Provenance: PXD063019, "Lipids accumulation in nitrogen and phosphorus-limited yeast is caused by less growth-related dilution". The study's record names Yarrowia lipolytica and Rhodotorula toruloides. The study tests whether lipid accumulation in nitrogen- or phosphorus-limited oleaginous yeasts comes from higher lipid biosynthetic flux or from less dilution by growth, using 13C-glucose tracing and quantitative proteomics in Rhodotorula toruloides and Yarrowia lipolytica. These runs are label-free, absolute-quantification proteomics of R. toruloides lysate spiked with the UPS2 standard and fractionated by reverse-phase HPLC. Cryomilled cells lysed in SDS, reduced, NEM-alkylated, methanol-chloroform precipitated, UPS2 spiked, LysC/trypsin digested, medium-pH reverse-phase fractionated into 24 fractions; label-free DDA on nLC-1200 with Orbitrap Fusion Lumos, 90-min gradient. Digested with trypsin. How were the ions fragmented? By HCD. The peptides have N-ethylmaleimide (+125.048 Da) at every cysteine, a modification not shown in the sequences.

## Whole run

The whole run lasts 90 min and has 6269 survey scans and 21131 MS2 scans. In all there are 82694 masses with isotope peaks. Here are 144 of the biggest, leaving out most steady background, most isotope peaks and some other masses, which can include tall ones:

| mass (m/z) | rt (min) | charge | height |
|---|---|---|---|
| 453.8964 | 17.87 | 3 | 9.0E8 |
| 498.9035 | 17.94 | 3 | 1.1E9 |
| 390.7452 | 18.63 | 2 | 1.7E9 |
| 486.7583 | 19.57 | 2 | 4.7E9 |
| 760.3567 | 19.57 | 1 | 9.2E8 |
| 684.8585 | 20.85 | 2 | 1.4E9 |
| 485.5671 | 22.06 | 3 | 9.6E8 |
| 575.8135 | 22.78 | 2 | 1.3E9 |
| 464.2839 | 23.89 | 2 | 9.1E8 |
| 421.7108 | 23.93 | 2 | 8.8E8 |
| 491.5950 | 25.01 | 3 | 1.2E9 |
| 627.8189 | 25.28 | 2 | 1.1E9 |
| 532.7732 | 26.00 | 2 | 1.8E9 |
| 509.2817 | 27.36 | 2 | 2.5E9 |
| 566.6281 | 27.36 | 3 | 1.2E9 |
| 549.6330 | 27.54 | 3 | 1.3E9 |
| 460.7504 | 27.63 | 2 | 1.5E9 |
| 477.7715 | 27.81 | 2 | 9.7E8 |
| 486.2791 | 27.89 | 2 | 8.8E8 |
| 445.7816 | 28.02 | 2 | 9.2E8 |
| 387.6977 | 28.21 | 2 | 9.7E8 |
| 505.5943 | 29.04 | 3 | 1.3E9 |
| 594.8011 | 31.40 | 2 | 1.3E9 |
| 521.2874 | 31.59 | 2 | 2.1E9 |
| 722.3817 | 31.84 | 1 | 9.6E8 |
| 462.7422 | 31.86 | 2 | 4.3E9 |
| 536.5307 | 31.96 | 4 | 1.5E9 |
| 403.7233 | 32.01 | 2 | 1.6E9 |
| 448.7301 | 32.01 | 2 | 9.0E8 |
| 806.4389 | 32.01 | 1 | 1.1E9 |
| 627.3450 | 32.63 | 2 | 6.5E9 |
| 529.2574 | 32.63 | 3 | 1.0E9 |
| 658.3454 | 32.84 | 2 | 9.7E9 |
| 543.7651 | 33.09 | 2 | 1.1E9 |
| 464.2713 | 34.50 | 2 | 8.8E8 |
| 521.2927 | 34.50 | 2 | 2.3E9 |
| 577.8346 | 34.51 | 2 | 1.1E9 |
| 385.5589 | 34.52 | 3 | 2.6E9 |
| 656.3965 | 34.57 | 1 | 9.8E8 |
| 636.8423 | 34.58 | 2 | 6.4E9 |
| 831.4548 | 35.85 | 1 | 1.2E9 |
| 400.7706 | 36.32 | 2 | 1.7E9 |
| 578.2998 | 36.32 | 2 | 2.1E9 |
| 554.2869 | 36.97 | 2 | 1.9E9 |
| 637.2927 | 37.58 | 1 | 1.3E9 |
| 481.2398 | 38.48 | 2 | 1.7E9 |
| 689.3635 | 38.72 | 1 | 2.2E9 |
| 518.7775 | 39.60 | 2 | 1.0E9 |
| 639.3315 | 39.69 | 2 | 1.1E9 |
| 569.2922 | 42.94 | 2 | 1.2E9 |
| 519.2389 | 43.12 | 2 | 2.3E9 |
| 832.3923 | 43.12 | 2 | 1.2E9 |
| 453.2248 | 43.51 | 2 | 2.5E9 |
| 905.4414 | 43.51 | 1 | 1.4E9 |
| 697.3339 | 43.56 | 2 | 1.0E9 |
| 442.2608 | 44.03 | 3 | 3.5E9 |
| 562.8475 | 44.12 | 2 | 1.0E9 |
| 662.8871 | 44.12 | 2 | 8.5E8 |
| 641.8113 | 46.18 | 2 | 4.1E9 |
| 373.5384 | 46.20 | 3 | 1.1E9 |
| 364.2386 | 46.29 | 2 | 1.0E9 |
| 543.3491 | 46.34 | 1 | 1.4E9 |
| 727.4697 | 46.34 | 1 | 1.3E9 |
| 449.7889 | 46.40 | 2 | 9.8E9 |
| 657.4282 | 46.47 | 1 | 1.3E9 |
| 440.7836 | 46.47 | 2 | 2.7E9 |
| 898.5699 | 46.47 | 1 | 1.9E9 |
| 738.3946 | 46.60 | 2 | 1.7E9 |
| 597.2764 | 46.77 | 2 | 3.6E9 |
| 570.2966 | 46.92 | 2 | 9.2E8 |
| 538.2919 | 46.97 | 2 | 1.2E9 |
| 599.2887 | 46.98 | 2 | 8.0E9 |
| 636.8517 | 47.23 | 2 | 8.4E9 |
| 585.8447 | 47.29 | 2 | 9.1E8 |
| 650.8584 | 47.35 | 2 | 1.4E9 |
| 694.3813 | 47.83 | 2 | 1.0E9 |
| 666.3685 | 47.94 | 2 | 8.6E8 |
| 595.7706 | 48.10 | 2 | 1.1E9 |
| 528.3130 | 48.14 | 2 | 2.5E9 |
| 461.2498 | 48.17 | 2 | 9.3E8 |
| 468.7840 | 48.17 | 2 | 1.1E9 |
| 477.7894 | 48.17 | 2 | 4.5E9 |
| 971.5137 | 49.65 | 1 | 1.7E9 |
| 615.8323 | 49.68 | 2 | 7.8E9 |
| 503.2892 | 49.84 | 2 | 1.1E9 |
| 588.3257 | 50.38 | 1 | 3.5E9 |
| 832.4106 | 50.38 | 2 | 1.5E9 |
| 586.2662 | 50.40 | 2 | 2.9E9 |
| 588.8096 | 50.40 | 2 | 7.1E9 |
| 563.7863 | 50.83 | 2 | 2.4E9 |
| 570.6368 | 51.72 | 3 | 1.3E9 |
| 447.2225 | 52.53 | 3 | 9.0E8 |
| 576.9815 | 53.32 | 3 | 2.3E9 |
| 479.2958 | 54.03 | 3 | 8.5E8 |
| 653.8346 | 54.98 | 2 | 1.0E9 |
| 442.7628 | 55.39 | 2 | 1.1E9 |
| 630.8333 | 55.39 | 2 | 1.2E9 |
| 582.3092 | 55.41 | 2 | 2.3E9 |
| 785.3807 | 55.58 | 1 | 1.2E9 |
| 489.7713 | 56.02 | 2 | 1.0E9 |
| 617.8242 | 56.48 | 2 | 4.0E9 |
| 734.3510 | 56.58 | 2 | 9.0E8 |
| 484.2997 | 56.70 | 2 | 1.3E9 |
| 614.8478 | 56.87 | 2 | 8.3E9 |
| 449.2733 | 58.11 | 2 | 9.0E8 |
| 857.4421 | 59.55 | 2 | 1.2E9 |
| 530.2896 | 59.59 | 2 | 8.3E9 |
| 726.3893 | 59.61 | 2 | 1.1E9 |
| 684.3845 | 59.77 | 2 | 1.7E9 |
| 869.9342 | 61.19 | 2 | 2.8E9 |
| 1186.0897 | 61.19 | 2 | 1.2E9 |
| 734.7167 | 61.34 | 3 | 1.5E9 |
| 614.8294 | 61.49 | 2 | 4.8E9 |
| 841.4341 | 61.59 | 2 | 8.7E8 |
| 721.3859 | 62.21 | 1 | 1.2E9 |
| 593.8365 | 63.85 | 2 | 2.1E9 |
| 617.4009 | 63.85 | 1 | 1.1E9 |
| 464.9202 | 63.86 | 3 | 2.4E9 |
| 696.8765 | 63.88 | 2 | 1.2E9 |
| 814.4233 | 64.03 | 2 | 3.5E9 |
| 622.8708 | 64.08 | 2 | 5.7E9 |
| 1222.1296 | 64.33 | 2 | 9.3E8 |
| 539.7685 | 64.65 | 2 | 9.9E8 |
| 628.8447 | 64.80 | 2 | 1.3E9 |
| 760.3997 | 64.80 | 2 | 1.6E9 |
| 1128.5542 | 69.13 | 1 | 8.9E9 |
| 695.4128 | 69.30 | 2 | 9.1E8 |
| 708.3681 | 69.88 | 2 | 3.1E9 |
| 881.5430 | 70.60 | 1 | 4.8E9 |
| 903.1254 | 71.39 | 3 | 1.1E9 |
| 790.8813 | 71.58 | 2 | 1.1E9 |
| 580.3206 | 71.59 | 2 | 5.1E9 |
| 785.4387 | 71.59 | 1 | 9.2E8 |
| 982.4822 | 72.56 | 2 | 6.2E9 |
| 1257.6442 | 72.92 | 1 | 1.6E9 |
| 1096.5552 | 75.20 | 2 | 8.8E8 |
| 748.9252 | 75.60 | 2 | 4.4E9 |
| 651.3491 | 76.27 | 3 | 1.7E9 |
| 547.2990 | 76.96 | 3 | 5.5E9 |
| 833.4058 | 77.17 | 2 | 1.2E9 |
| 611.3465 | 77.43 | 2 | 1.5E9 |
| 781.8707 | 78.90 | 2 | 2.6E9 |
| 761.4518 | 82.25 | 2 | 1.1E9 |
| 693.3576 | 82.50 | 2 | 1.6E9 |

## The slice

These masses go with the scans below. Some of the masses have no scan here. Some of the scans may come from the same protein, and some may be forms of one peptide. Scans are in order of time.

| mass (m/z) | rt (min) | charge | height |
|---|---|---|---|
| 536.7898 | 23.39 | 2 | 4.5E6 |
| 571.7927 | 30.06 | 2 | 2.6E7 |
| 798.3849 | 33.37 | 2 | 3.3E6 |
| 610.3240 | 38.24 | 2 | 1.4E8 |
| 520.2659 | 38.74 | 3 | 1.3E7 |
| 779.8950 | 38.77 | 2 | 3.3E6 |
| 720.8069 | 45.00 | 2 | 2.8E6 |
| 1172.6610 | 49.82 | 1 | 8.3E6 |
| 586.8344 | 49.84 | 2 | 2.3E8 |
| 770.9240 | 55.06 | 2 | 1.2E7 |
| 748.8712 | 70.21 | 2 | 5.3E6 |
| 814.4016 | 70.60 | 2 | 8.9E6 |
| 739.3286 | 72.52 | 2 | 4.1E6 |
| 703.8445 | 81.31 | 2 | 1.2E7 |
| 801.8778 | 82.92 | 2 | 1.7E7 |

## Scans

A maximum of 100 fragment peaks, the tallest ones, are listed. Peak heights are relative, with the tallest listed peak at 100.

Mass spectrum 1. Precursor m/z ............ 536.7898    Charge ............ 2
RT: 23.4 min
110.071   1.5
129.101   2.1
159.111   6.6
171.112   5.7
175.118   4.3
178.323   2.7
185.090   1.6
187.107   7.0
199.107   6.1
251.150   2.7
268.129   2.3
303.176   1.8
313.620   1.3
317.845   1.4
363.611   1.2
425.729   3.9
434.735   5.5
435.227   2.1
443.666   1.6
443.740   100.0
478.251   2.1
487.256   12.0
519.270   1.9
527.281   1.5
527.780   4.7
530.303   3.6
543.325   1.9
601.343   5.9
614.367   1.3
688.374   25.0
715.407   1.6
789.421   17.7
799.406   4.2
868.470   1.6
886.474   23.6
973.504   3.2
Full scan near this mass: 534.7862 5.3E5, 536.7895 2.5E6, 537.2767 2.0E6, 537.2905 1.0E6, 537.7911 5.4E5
Candidates:
1) VSPTSANIQR - 99%
Source protein: Golgi transport protein Sly1 (Rt10032_c07g3162, A0A511KGV4)
Peak identities:
175.118 → y1
303.176 → y2
530.303 → y4
601.343 → y5
688.374 → y6
789.421 → y7
886.474 → y8
443.740 → y8(2+)
973.504 → y9
487.256 → y9(2+)
187.107 → b2
868.470 → y8-18
434.735 → y8-18(2+)
435.227 → y8-17(2+)
478.251 → y9-18(2+)
159.111 → a2
527.780 → parent-18(2+)
171.112 → int PT-28
185.090 → int SP
199.107 → int PT

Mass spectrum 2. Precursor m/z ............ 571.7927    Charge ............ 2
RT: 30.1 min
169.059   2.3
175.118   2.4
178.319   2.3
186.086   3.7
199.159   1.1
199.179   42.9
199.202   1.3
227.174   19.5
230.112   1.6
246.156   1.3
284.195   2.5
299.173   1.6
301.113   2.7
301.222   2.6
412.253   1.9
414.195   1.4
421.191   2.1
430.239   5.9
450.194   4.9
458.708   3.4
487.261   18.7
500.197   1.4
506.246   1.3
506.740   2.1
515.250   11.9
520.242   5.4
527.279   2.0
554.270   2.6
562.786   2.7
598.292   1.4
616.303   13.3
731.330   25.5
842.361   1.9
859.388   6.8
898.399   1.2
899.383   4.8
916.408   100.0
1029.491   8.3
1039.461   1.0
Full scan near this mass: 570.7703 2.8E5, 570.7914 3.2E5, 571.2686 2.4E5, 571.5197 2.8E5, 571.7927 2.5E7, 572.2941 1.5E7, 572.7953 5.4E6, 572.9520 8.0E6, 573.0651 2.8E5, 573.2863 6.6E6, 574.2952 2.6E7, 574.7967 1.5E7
Candidates:
1) LLGQDEGPSAR - 99%
Source protein: Phospholipid-transporting ATPase (AAT19DRAFT_10754, A0A2S9ZZP1)
Peak identities:
175.118 → y1
246.156 → y2
430.239 → y4
487.261 → y5
616.303 → y6
731.330 → y7
859.388 → y8
916.408 → y9
458.708 → y9(2+)
1029.491 → y10
515.250 → y10(2+)
227.174 → b2
284.195 → b3
412.253 → b4
527.279 → b5
598.292 → y6-18
842.361 → y8-17
421.191 → y8-18(2+)
898.399 → y9-18
899.383 → y9-17
450.194 → y9-17(2+)
506.246 → y10-18(2+)
506.740 → y10-17(2+)
199.179 → a2
562.786 → parent-18(2+)
186.086 → int GQ
299.173 → int LGQ
301.113 → int GQD
414.195 → int LGQD

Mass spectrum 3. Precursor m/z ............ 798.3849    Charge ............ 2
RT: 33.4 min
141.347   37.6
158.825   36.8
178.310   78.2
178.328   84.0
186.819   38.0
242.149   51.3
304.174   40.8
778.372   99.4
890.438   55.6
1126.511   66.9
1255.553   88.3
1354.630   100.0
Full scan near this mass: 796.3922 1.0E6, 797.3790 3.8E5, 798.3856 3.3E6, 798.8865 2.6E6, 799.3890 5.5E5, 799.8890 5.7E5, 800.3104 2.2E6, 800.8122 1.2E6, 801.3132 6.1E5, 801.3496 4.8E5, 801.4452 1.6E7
Candidates:
1) LQVEGQYGATSTEGR - 90%
Source protein: Proteophosphoglycan 5 (AAT19DRAFT_10335, A0A2T0A0E3)
Peak identities:
778.372 → y8
1126.511 → y11
1255.553 → y12
1354.630 → y13
242.149 → b2

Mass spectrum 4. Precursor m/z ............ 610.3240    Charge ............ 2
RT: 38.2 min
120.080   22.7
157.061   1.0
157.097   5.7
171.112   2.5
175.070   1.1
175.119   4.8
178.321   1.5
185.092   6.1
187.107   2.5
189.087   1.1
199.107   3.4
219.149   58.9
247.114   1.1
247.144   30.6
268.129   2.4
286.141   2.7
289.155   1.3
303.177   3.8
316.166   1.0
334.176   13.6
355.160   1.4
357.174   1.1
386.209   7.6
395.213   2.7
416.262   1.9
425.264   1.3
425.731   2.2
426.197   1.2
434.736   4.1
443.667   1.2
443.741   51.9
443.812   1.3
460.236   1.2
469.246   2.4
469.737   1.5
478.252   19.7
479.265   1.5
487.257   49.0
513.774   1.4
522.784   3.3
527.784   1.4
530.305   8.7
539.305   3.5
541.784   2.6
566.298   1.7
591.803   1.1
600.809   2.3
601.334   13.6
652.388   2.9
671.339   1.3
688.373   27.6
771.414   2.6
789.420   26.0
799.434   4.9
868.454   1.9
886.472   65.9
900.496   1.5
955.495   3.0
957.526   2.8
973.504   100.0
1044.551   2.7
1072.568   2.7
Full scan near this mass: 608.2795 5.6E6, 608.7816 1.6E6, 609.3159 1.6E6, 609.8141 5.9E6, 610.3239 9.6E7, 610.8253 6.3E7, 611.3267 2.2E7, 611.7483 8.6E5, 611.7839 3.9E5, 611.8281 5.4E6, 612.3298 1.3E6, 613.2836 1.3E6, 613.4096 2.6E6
Against scan 1, the neutral mass is about 147.07 Da heavier. The peaks in common include that scan's y2, y4, y6, y7, y8, y8(2+), y9 and y9(2+). Moved by the same mass: scan 1's b2 to 334.176 (b3 here).
Candidates:
1) FVSPTSANIQR - 99%
Source protein: Golgi transport protein Sly1 (Rt10032_c07g3162, A0A511KGV4)
Peak identities:
175.119 → y1
303.177 → y2
416.262 → y3
530.305 → y4
688.373 → y6
789.420 → y7
395.213 → y7(2+)
886.472 → y8
443.741 → y8(2+)
973.504 → y9
487.257 → y9(2+)
1072.568 → y10
247.144 → b2
334.176 → b3
771.414 → y7-18
386.209 → y7-18(2+)
434.736 → y8-18(2+)
955.495 → y9-18
478.252 → y9-18(2+)
527.784 → y10-18(2+)
316.166 → b3-18
219.149 → a2
157.097 → int SP-28
171.112 → int PT-28
185.092 → int SP
187.107 → int VS
189.087 → int TS
199.107 → int PT
268.129 → int SPT-18
286.141 → int SPT
357.174 → int PTSA
120.080 → imm. F

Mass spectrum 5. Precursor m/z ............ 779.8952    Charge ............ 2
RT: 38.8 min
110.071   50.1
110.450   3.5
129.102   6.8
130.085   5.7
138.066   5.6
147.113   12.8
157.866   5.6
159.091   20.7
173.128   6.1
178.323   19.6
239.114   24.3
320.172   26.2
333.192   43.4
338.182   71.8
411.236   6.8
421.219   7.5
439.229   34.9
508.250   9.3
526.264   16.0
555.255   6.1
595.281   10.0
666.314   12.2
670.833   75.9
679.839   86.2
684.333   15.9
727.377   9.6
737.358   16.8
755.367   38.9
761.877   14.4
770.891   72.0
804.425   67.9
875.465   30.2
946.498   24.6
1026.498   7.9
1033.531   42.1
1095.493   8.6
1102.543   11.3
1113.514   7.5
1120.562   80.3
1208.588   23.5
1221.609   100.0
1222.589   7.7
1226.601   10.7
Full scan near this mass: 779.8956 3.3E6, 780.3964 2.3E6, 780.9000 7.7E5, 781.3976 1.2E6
Candidates:
1) SLHTSSAAPSSSIWK - 99%
Source protein: Uncharacterized protein (FGENESH: predicted gene_8.72, A0A0K3CMG3)
Peak identities:
147.113 → y1
333.192 → y2
804.425 → y7
875.465 → y8
946.498 → y9
1033.531 → y10
1120.562 → y11
1221.609 → y12
679.839 → y13(2+)
338.182 → b3
439.229 → b4
526.264 → b5
684.333 → b7
755.367 → b8
1113.514 → b12
1226.601 → b13
129.102 → y1-18
130.085 → y1-17
1102.543 → y11-18
670.833 → y13-18(2+)
727.377 → y14-18(2+)
320.172 → b3-18
421.219 → b4-18
508.250 → b5-18
595.281 → b6-18
666.314 → b7-18
737.358 → b8-18
1208.588 → b13-18
173.128 → a2
411.236 → a4
770.891 → parent-18(2+)
239.114 → int HT
110.071 → imm. H
159.091 → imm. W

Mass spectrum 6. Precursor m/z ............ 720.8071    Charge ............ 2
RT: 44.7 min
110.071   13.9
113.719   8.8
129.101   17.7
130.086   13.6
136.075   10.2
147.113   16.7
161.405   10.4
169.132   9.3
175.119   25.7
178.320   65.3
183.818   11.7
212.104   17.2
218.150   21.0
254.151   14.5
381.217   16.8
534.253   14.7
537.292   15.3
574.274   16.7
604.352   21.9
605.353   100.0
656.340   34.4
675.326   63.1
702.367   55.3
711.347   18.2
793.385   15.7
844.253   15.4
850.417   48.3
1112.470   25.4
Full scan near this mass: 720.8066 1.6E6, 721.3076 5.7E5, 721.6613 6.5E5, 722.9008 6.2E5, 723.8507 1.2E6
Candidates:
1) EAGADM(ox)GPWEYAK - 99%
Source protein: a variant or close relative of Golgi transport protein Sly1 (Rt10032_c07g3162, A0A511KGV4)
Peak identities:
147.113 → y1
218.150 → y2
381.217 → y3
793.385 → y6
850.417 → y7
1112.470 → y9
129.101 → y1-18
130.086 → y1-17
136.075 → imm. Y

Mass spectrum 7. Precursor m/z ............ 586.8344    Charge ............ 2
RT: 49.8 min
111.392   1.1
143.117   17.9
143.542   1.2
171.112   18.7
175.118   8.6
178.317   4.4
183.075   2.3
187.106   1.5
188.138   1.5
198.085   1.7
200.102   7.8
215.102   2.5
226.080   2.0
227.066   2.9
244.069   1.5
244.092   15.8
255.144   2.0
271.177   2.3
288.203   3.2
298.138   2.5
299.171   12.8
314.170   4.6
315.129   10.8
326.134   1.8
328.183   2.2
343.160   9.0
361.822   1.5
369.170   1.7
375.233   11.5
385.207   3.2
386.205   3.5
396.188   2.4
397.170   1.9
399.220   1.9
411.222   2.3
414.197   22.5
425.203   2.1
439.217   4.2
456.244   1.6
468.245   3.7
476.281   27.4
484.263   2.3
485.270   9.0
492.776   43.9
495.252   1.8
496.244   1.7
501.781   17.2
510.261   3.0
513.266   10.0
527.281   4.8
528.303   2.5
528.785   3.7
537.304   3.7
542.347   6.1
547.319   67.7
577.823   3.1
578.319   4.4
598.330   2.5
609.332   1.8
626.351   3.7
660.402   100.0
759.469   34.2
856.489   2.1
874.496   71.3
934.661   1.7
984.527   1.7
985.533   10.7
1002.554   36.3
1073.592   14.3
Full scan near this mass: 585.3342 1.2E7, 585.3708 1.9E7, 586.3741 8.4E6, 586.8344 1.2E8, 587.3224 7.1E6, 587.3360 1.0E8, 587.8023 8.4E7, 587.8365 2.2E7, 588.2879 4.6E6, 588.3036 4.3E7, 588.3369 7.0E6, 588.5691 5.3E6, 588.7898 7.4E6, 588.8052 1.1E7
Candidates:
1) VAQDVLATSLR - 99%
Source protein: Golgi transport protein Sly1 (Rt10032_c07g3162, A0A511KGV4)
Peak identities:
175.118 → y1
288.203 → y2
375.233 → y3
476.281 → y4
547.319 → y5
660.402 → y6
759.469 → y7
874.496 → y8
1002.554 → y9
501.781 → y9(2+)
1073.592 → y10
537.304 → y10(2+)
171.112 → b2
299.171 → b3
414.197 → b4
513.266 → b5
626.351 → b6
856.489 → y8-18
985.533 → y9-17
492.776 → y9-18(2+)
528.785 → y10-17(2+)
396.188 → b4-18
397.170 → b4-17
495.252 → b5-18
143.117 → a2
271.177 → a3
386.205 → a4
485.270 → a5
577.823 → parent-18(2+)
578.319 → parent-17(2+)
187.106 → int DV-28
200.102 → int AQ
215.102 → int DV
244.092 → int QD
315.129 → int AQD
328.183 → int DVL
343.160 → int QDV
399.220 → int DVLA
456.244 → int QDVL

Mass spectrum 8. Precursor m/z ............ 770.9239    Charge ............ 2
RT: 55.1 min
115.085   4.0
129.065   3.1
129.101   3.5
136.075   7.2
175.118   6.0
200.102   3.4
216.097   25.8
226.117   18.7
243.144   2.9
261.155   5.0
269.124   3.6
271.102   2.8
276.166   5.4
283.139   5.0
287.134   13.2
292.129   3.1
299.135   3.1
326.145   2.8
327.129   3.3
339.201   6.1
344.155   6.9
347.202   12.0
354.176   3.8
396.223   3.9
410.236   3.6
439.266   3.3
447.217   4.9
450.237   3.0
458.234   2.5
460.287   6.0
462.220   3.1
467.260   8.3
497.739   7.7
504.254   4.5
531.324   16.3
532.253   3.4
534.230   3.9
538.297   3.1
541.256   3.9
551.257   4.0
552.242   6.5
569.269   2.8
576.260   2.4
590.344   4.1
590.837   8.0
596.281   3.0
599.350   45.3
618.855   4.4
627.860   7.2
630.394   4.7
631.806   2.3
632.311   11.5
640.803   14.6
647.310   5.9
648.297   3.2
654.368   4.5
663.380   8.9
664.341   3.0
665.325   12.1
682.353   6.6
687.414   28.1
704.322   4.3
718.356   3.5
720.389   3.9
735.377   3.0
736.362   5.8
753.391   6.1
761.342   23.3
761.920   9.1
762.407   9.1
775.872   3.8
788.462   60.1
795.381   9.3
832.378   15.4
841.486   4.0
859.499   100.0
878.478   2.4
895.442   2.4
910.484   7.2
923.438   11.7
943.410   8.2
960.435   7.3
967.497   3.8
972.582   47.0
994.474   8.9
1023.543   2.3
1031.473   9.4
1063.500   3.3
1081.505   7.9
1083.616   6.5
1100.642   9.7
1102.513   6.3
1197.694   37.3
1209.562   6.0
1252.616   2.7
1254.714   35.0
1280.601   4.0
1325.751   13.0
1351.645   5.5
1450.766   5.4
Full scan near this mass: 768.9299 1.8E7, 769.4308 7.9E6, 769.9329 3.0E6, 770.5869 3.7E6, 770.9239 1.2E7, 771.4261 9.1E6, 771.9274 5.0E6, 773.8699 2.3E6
Candidates:
1) TNAGPQLATGVALATR - 99%
Source protein: Phospholipid-transporting ATPase (AAT19DRAFT_10754, A0A2S9ZZP1)
Peak identities:
175.118 → y1
276.166 → y2
347.202 → y3
460.287 → y4
531.324 → y5
630.394 → y6
687.414 → y7
788.462 → y8
859.499 → y9
972.582 → y10
1100.642 → y11
1197.694 → y12
599.350 → y12(2+)
1254.714 → y13
627.860 → y13(2+)
1325.751 → y14
663.380 → y14(2+)
216.097 → b2
287.134 → b3
344.155 → b4
569.269 → b6
682.353 → b7
753.391 → b8
841.486 → y9-18
1083.616 → y11-17
590.344 → y12-18(2+)
590.837 → y12-17(2+)
618.855 → y13-18(2+)
654.368 → y14-18(2+)
269.124 → b3-18
326.145 → b4-18
327.129 → b4-17
551.257 → b6-18
552.242 → b6-17
664.341 → b7-18
665.325 → b7-17
735.377 → b8-18
736.362 → b8-17
761.920 → parent-18(2+)
762.407 → parent-17(2+)
129.065 → int AG
226.117 → int PQ
283.139 → int GPQ
339.201 → int PQL
354.176 → int AGPQ
396.223 → int GPQL
410.236 → int PQLA

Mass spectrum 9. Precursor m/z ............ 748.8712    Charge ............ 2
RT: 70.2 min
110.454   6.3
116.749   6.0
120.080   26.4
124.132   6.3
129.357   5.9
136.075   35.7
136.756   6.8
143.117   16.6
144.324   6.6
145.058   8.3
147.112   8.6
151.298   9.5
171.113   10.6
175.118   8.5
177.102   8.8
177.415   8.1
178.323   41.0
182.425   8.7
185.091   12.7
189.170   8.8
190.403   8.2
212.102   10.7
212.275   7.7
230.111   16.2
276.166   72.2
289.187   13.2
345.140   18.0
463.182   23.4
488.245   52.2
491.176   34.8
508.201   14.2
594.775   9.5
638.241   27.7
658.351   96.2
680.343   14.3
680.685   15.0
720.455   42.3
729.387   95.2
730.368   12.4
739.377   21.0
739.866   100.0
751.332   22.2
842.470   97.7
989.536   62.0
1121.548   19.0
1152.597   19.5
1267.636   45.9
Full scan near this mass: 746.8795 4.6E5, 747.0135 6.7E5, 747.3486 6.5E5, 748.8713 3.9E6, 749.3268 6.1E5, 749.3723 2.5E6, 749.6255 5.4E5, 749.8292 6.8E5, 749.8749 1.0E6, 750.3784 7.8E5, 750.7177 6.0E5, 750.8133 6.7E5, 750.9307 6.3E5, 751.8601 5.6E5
Candidates:
1) QTDYFLAGLPDTR - 99%
Source protein: Proteophosphoglycan 5 (AAT19DRAFT_10335, A0A2T0A0E3)
Peak identities:
175.118 → y1
276.166 → y2
488.245 → y4
658.351 → y6
729.387 → y7
842.470 → y8
989.536 → y9
1152.597 → y10
1267.636 → y11
230.111 → b2
345.140 → b3
508.201 → b4
212.102 → b2-18
491.176 → b4-17
638.241 → b5-17
751.332 → b6-17
739.866 → parent-18(2+)
143.117 → int GL-28
171.113 → int GL
120.080 → imm. F
136.075 → imm. Y

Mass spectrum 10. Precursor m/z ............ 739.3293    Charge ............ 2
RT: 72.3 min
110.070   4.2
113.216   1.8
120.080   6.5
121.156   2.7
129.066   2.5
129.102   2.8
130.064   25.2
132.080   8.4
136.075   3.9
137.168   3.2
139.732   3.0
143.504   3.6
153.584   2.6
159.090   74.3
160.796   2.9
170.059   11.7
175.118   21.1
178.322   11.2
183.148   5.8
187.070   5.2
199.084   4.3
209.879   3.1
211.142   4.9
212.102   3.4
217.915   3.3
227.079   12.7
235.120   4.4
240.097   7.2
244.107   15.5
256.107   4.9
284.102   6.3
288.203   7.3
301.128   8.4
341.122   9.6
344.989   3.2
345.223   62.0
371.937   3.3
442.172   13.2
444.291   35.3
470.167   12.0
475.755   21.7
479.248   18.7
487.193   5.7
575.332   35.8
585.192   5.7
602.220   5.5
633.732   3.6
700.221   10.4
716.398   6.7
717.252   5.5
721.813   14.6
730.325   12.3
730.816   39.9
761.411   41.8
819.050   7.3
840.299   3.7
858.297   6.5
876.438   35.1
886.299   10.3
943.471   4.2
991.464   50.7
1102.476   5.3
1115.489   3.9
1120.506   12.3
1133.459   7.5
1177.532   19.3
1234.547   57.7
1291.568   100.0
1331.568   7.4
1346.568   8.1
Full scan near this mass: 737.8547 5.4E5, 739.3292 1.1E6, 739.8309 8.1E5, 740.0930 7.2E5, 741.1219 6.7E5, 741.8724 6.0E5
Candidates:
1) WGGGEDDWMVGIR - 99%
Source protein: Putative vacuolar membrane protein (AAT19DRAFT_14184, A0A2T0AAY2)
Peak identities:
175.118 → y1
288.203 → y2
345.223 → y3
444.291 → y4
575.332 → y5
761.411 → y6
876.438 → y7
991.464 → y8
1120.506 → y9
1177.532 → y10
1234.547 → y11
1291.568 → y12
244.107 → b2
301.128 → b3
487.193 → b5
602.220 → b6
717.252 → b7
730.325 → parent-18(2+)
730.816 → parent-17(2+)
187.070 → int GE
159.090 → imm. W

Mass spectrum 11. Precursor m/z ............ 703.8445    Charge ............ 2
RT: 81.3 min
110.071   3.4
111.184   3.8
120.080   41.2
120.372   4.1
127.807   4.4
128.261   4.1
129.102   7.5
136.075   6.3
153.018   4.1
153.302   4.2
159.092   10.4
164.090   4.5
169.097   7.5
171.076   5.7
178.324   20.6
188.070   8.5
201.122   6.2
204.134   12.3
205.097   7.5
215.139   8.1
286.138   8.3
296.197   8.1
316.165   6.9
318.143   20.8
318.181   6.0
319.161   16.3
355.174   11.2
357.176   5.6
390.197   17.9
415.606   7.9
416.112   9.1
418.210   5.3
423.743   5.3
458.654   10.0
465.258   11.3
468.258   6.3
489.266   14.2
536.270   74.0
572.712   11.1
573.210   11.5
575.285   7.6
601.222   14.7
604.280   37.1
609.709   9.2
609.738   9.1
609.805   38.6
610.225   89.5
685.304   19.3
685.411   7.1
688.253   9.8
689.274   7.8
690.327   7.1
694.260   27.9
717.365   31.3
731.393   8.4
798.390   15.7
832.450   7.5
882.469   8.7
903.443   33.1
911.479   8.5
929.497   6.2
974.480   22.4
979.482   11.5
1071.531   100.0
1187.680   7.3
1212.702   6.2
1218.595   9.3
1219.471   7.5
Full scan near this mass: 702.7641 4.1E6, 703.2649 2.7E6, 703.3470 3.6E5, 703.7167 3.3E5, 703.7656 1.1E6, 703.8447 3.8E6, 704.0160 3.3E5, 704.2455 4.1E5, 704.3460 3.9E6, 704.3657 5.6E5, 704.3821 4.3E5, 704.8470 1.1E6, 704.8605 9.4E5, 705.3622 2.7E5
Candidates:
1) STFPAWIWEGGR - 99%
Source protein: BY PROTMAP: gi|647394883|emb|CDR36117.1| RHTO0S01e14576g1_1 [Rhodosporidium toruloides] (FGENESH: predicted gene_1.206, A0A0K3C7C5)
Peak identities:
604.280 → y5
717.365 → y6
903.443 → y7
974.480 → y8
1071.531 → y9
536.270 → y9(2+)
1218.595 → y10
609.805 → y10(2+)
690.327 → b6
171.076 → b2-18
318.143 → b3-18
169.097 → int PA
316.165 → int FPA
355.174 → int PAW
468.258 → int PAWI
120.080 → imm. F
159.092 → imm. W

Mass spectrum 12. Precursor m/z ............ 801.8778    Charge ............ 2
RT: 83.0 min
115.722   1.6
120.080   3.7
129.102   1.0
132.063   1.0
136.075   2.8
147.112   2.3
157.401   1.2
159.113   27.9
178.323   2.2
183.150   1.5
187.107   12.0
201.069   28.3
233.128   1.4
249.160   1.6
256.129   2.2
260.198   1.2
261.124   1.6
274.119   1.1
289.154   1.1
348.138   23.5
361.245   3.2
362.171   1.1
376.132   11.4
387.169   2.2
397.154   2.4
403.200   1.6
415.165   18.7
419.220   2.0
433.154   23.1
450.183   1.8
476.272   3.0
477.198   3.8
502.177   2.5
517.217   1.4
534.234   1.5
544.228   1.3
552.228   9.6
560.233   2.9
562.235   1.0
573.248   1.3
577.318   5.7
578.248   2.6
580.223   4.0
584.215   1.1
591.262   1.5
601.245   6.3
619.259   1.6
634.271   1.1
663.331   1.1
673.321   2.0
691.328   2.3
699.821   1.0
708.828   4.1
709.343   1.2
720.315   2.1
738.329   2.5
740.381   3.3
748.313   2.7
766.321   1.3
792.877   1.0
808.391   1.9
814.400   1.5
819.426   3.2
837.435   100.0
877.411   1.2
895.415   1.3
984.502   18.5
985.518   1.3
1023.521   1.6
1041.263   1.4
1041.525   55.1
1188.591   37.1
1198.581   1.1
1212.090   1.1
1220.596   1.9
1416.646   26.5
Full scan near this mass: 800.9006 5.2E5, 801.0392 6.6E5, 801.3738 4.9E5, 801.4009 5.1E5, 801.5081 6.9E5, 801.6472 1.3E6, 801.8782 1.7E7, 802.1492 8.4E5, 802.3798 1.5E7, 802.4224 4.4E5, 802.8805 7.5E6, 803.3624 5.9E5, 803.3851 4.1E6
Candidates:
1) SVCFGFPYTDTLK - 99%
Source protein: Putative cystathionine gamma-synthase (FGENESH: predicted gene_16.105, A0A0K3CQE2)
Peak identities:
147.112 → y1
260.198 → y2
361.245 → y3
476.272 → y4
577.318 → y5
740.381 → y6
837.435 → y7
419.220 → y7(2+)
984.502 → y8
1041.525 → y9
1188.591 → y10
1416.646 → y11
708.828 → y11(2+)
187.107 → b2
415.165 → b3
562.235 → b4
619.259 → b5
766.321 → b6
129.102 → y1-18
819.426 → y7-18
1023.521 → y9-18
699.821 → y11-18(2+)
397.154 → b3-18
601.245 → b5-18
748.313 → b6-18
159.113 → a2
387.169 → a3
534.234 → a4
591.262 → a5
738.329 → a6
792.877 → parent-18(2+)
233.128 → int PY-28
261.124 → int PY
348.138 → int CF-28
362.171 → int PYT
376.132 → int CF
433.154 → int CFG
477.198 → int PYTD
578.248 → int PYTDT
580.223 → int CFGF
691.328 → int PYTDTL
120.080 → imm. F
136.075 → imm. Y

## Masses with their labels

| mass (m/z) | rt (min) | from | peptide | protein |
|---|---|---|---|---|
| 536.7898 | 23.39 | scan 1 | VSPTSANIQR | Golgi transport protein Sly1 (A0A511KGV4) |
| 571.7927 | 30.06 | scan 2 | LLGQDEGPSAR | Phospholipid-transporting ATPase (A0A2S9ZZP1) |
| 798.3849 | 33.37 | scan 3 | LQVEGQYGATSTEGR | Proteophosphoglycan 5 (A0A2T0A0E3) |
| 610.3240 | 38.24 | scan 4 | FVSPTSANIQR | Golgi transport protein Sly1 (A0A511KGV4) |
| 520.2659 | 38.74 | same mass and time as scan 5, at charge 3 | SLHTSSAAPSSSIWK | Uncharacterized protein (A0A0K3CMG3) |
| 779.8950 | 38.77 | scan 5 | SLHTSSAAPSSSIWK | Uncharacterized protein (A0A0K3CMG3) |
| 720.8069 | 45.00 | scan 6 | EAGADM(ox)GPWEYAK | a variant or close relative of Golgi transport protein Sly1 (A0A511KGV4) |
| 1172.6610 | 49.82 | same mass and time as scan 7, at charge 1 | VAQDVLATSLR | Golgi transport protein Sly1 (A0A511KGV4) |
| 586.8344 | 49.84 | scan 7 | VAQDVLATSLR | Golgi transport protein Sly1 (A0A511KGV4) |
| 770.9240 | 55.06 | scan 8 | TNAGPQLATGVALATR | Phospholipid-transporting ATPase (A0A2S9ZZP1) |
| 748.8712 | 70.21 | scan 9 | QTDYFLAGLPDTR | Proteophosphoglycan 5 (A0A2T0A0E3) |
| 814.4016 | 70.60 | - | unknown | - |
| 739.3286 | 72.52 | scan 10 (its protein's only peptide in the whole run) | WGGGEDDWMVGIR | Putative vacuolar membrane protein (A0A2T0AAY2) (rests on one peptide) |
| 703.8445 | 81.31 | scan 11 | STFPAWIWEGGR | BY PROTMAP: gi|647394883|emb|CDR36117.1| RHTO0S01e14576g1_1 [Rhodosporidium toruloides] (A0A0K3C7C5) |
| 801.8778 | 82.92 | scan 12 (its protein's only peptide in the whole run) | SVCFGFPYTDTLK | Putative cystathionine gamma-synthase (A0A0K3CQE2) (rests on one peptide) |

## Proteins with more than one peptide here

- Scans 1, 4, 6 and 7: 4 peptides of Golgi transport protein Sly1 (Rt10032_c07g3162, A0A511KGV4) or of its close relatives.
- Scans 2 and 8: 2 peptides of Phospholipid-transporting ATPase (AAT19DRAFT_10754, A0A2S9ZZP1). These scans cover residues 132-142 and 611-626 of its 1237 residues.
- Scans 3 and 9: 2 peptides of Proteophosphoglycan 5 (AAT19DRAFT_10335, A0A2T0A0E3). These scans cover residues 642-656 and 899-911 of its 964 residues.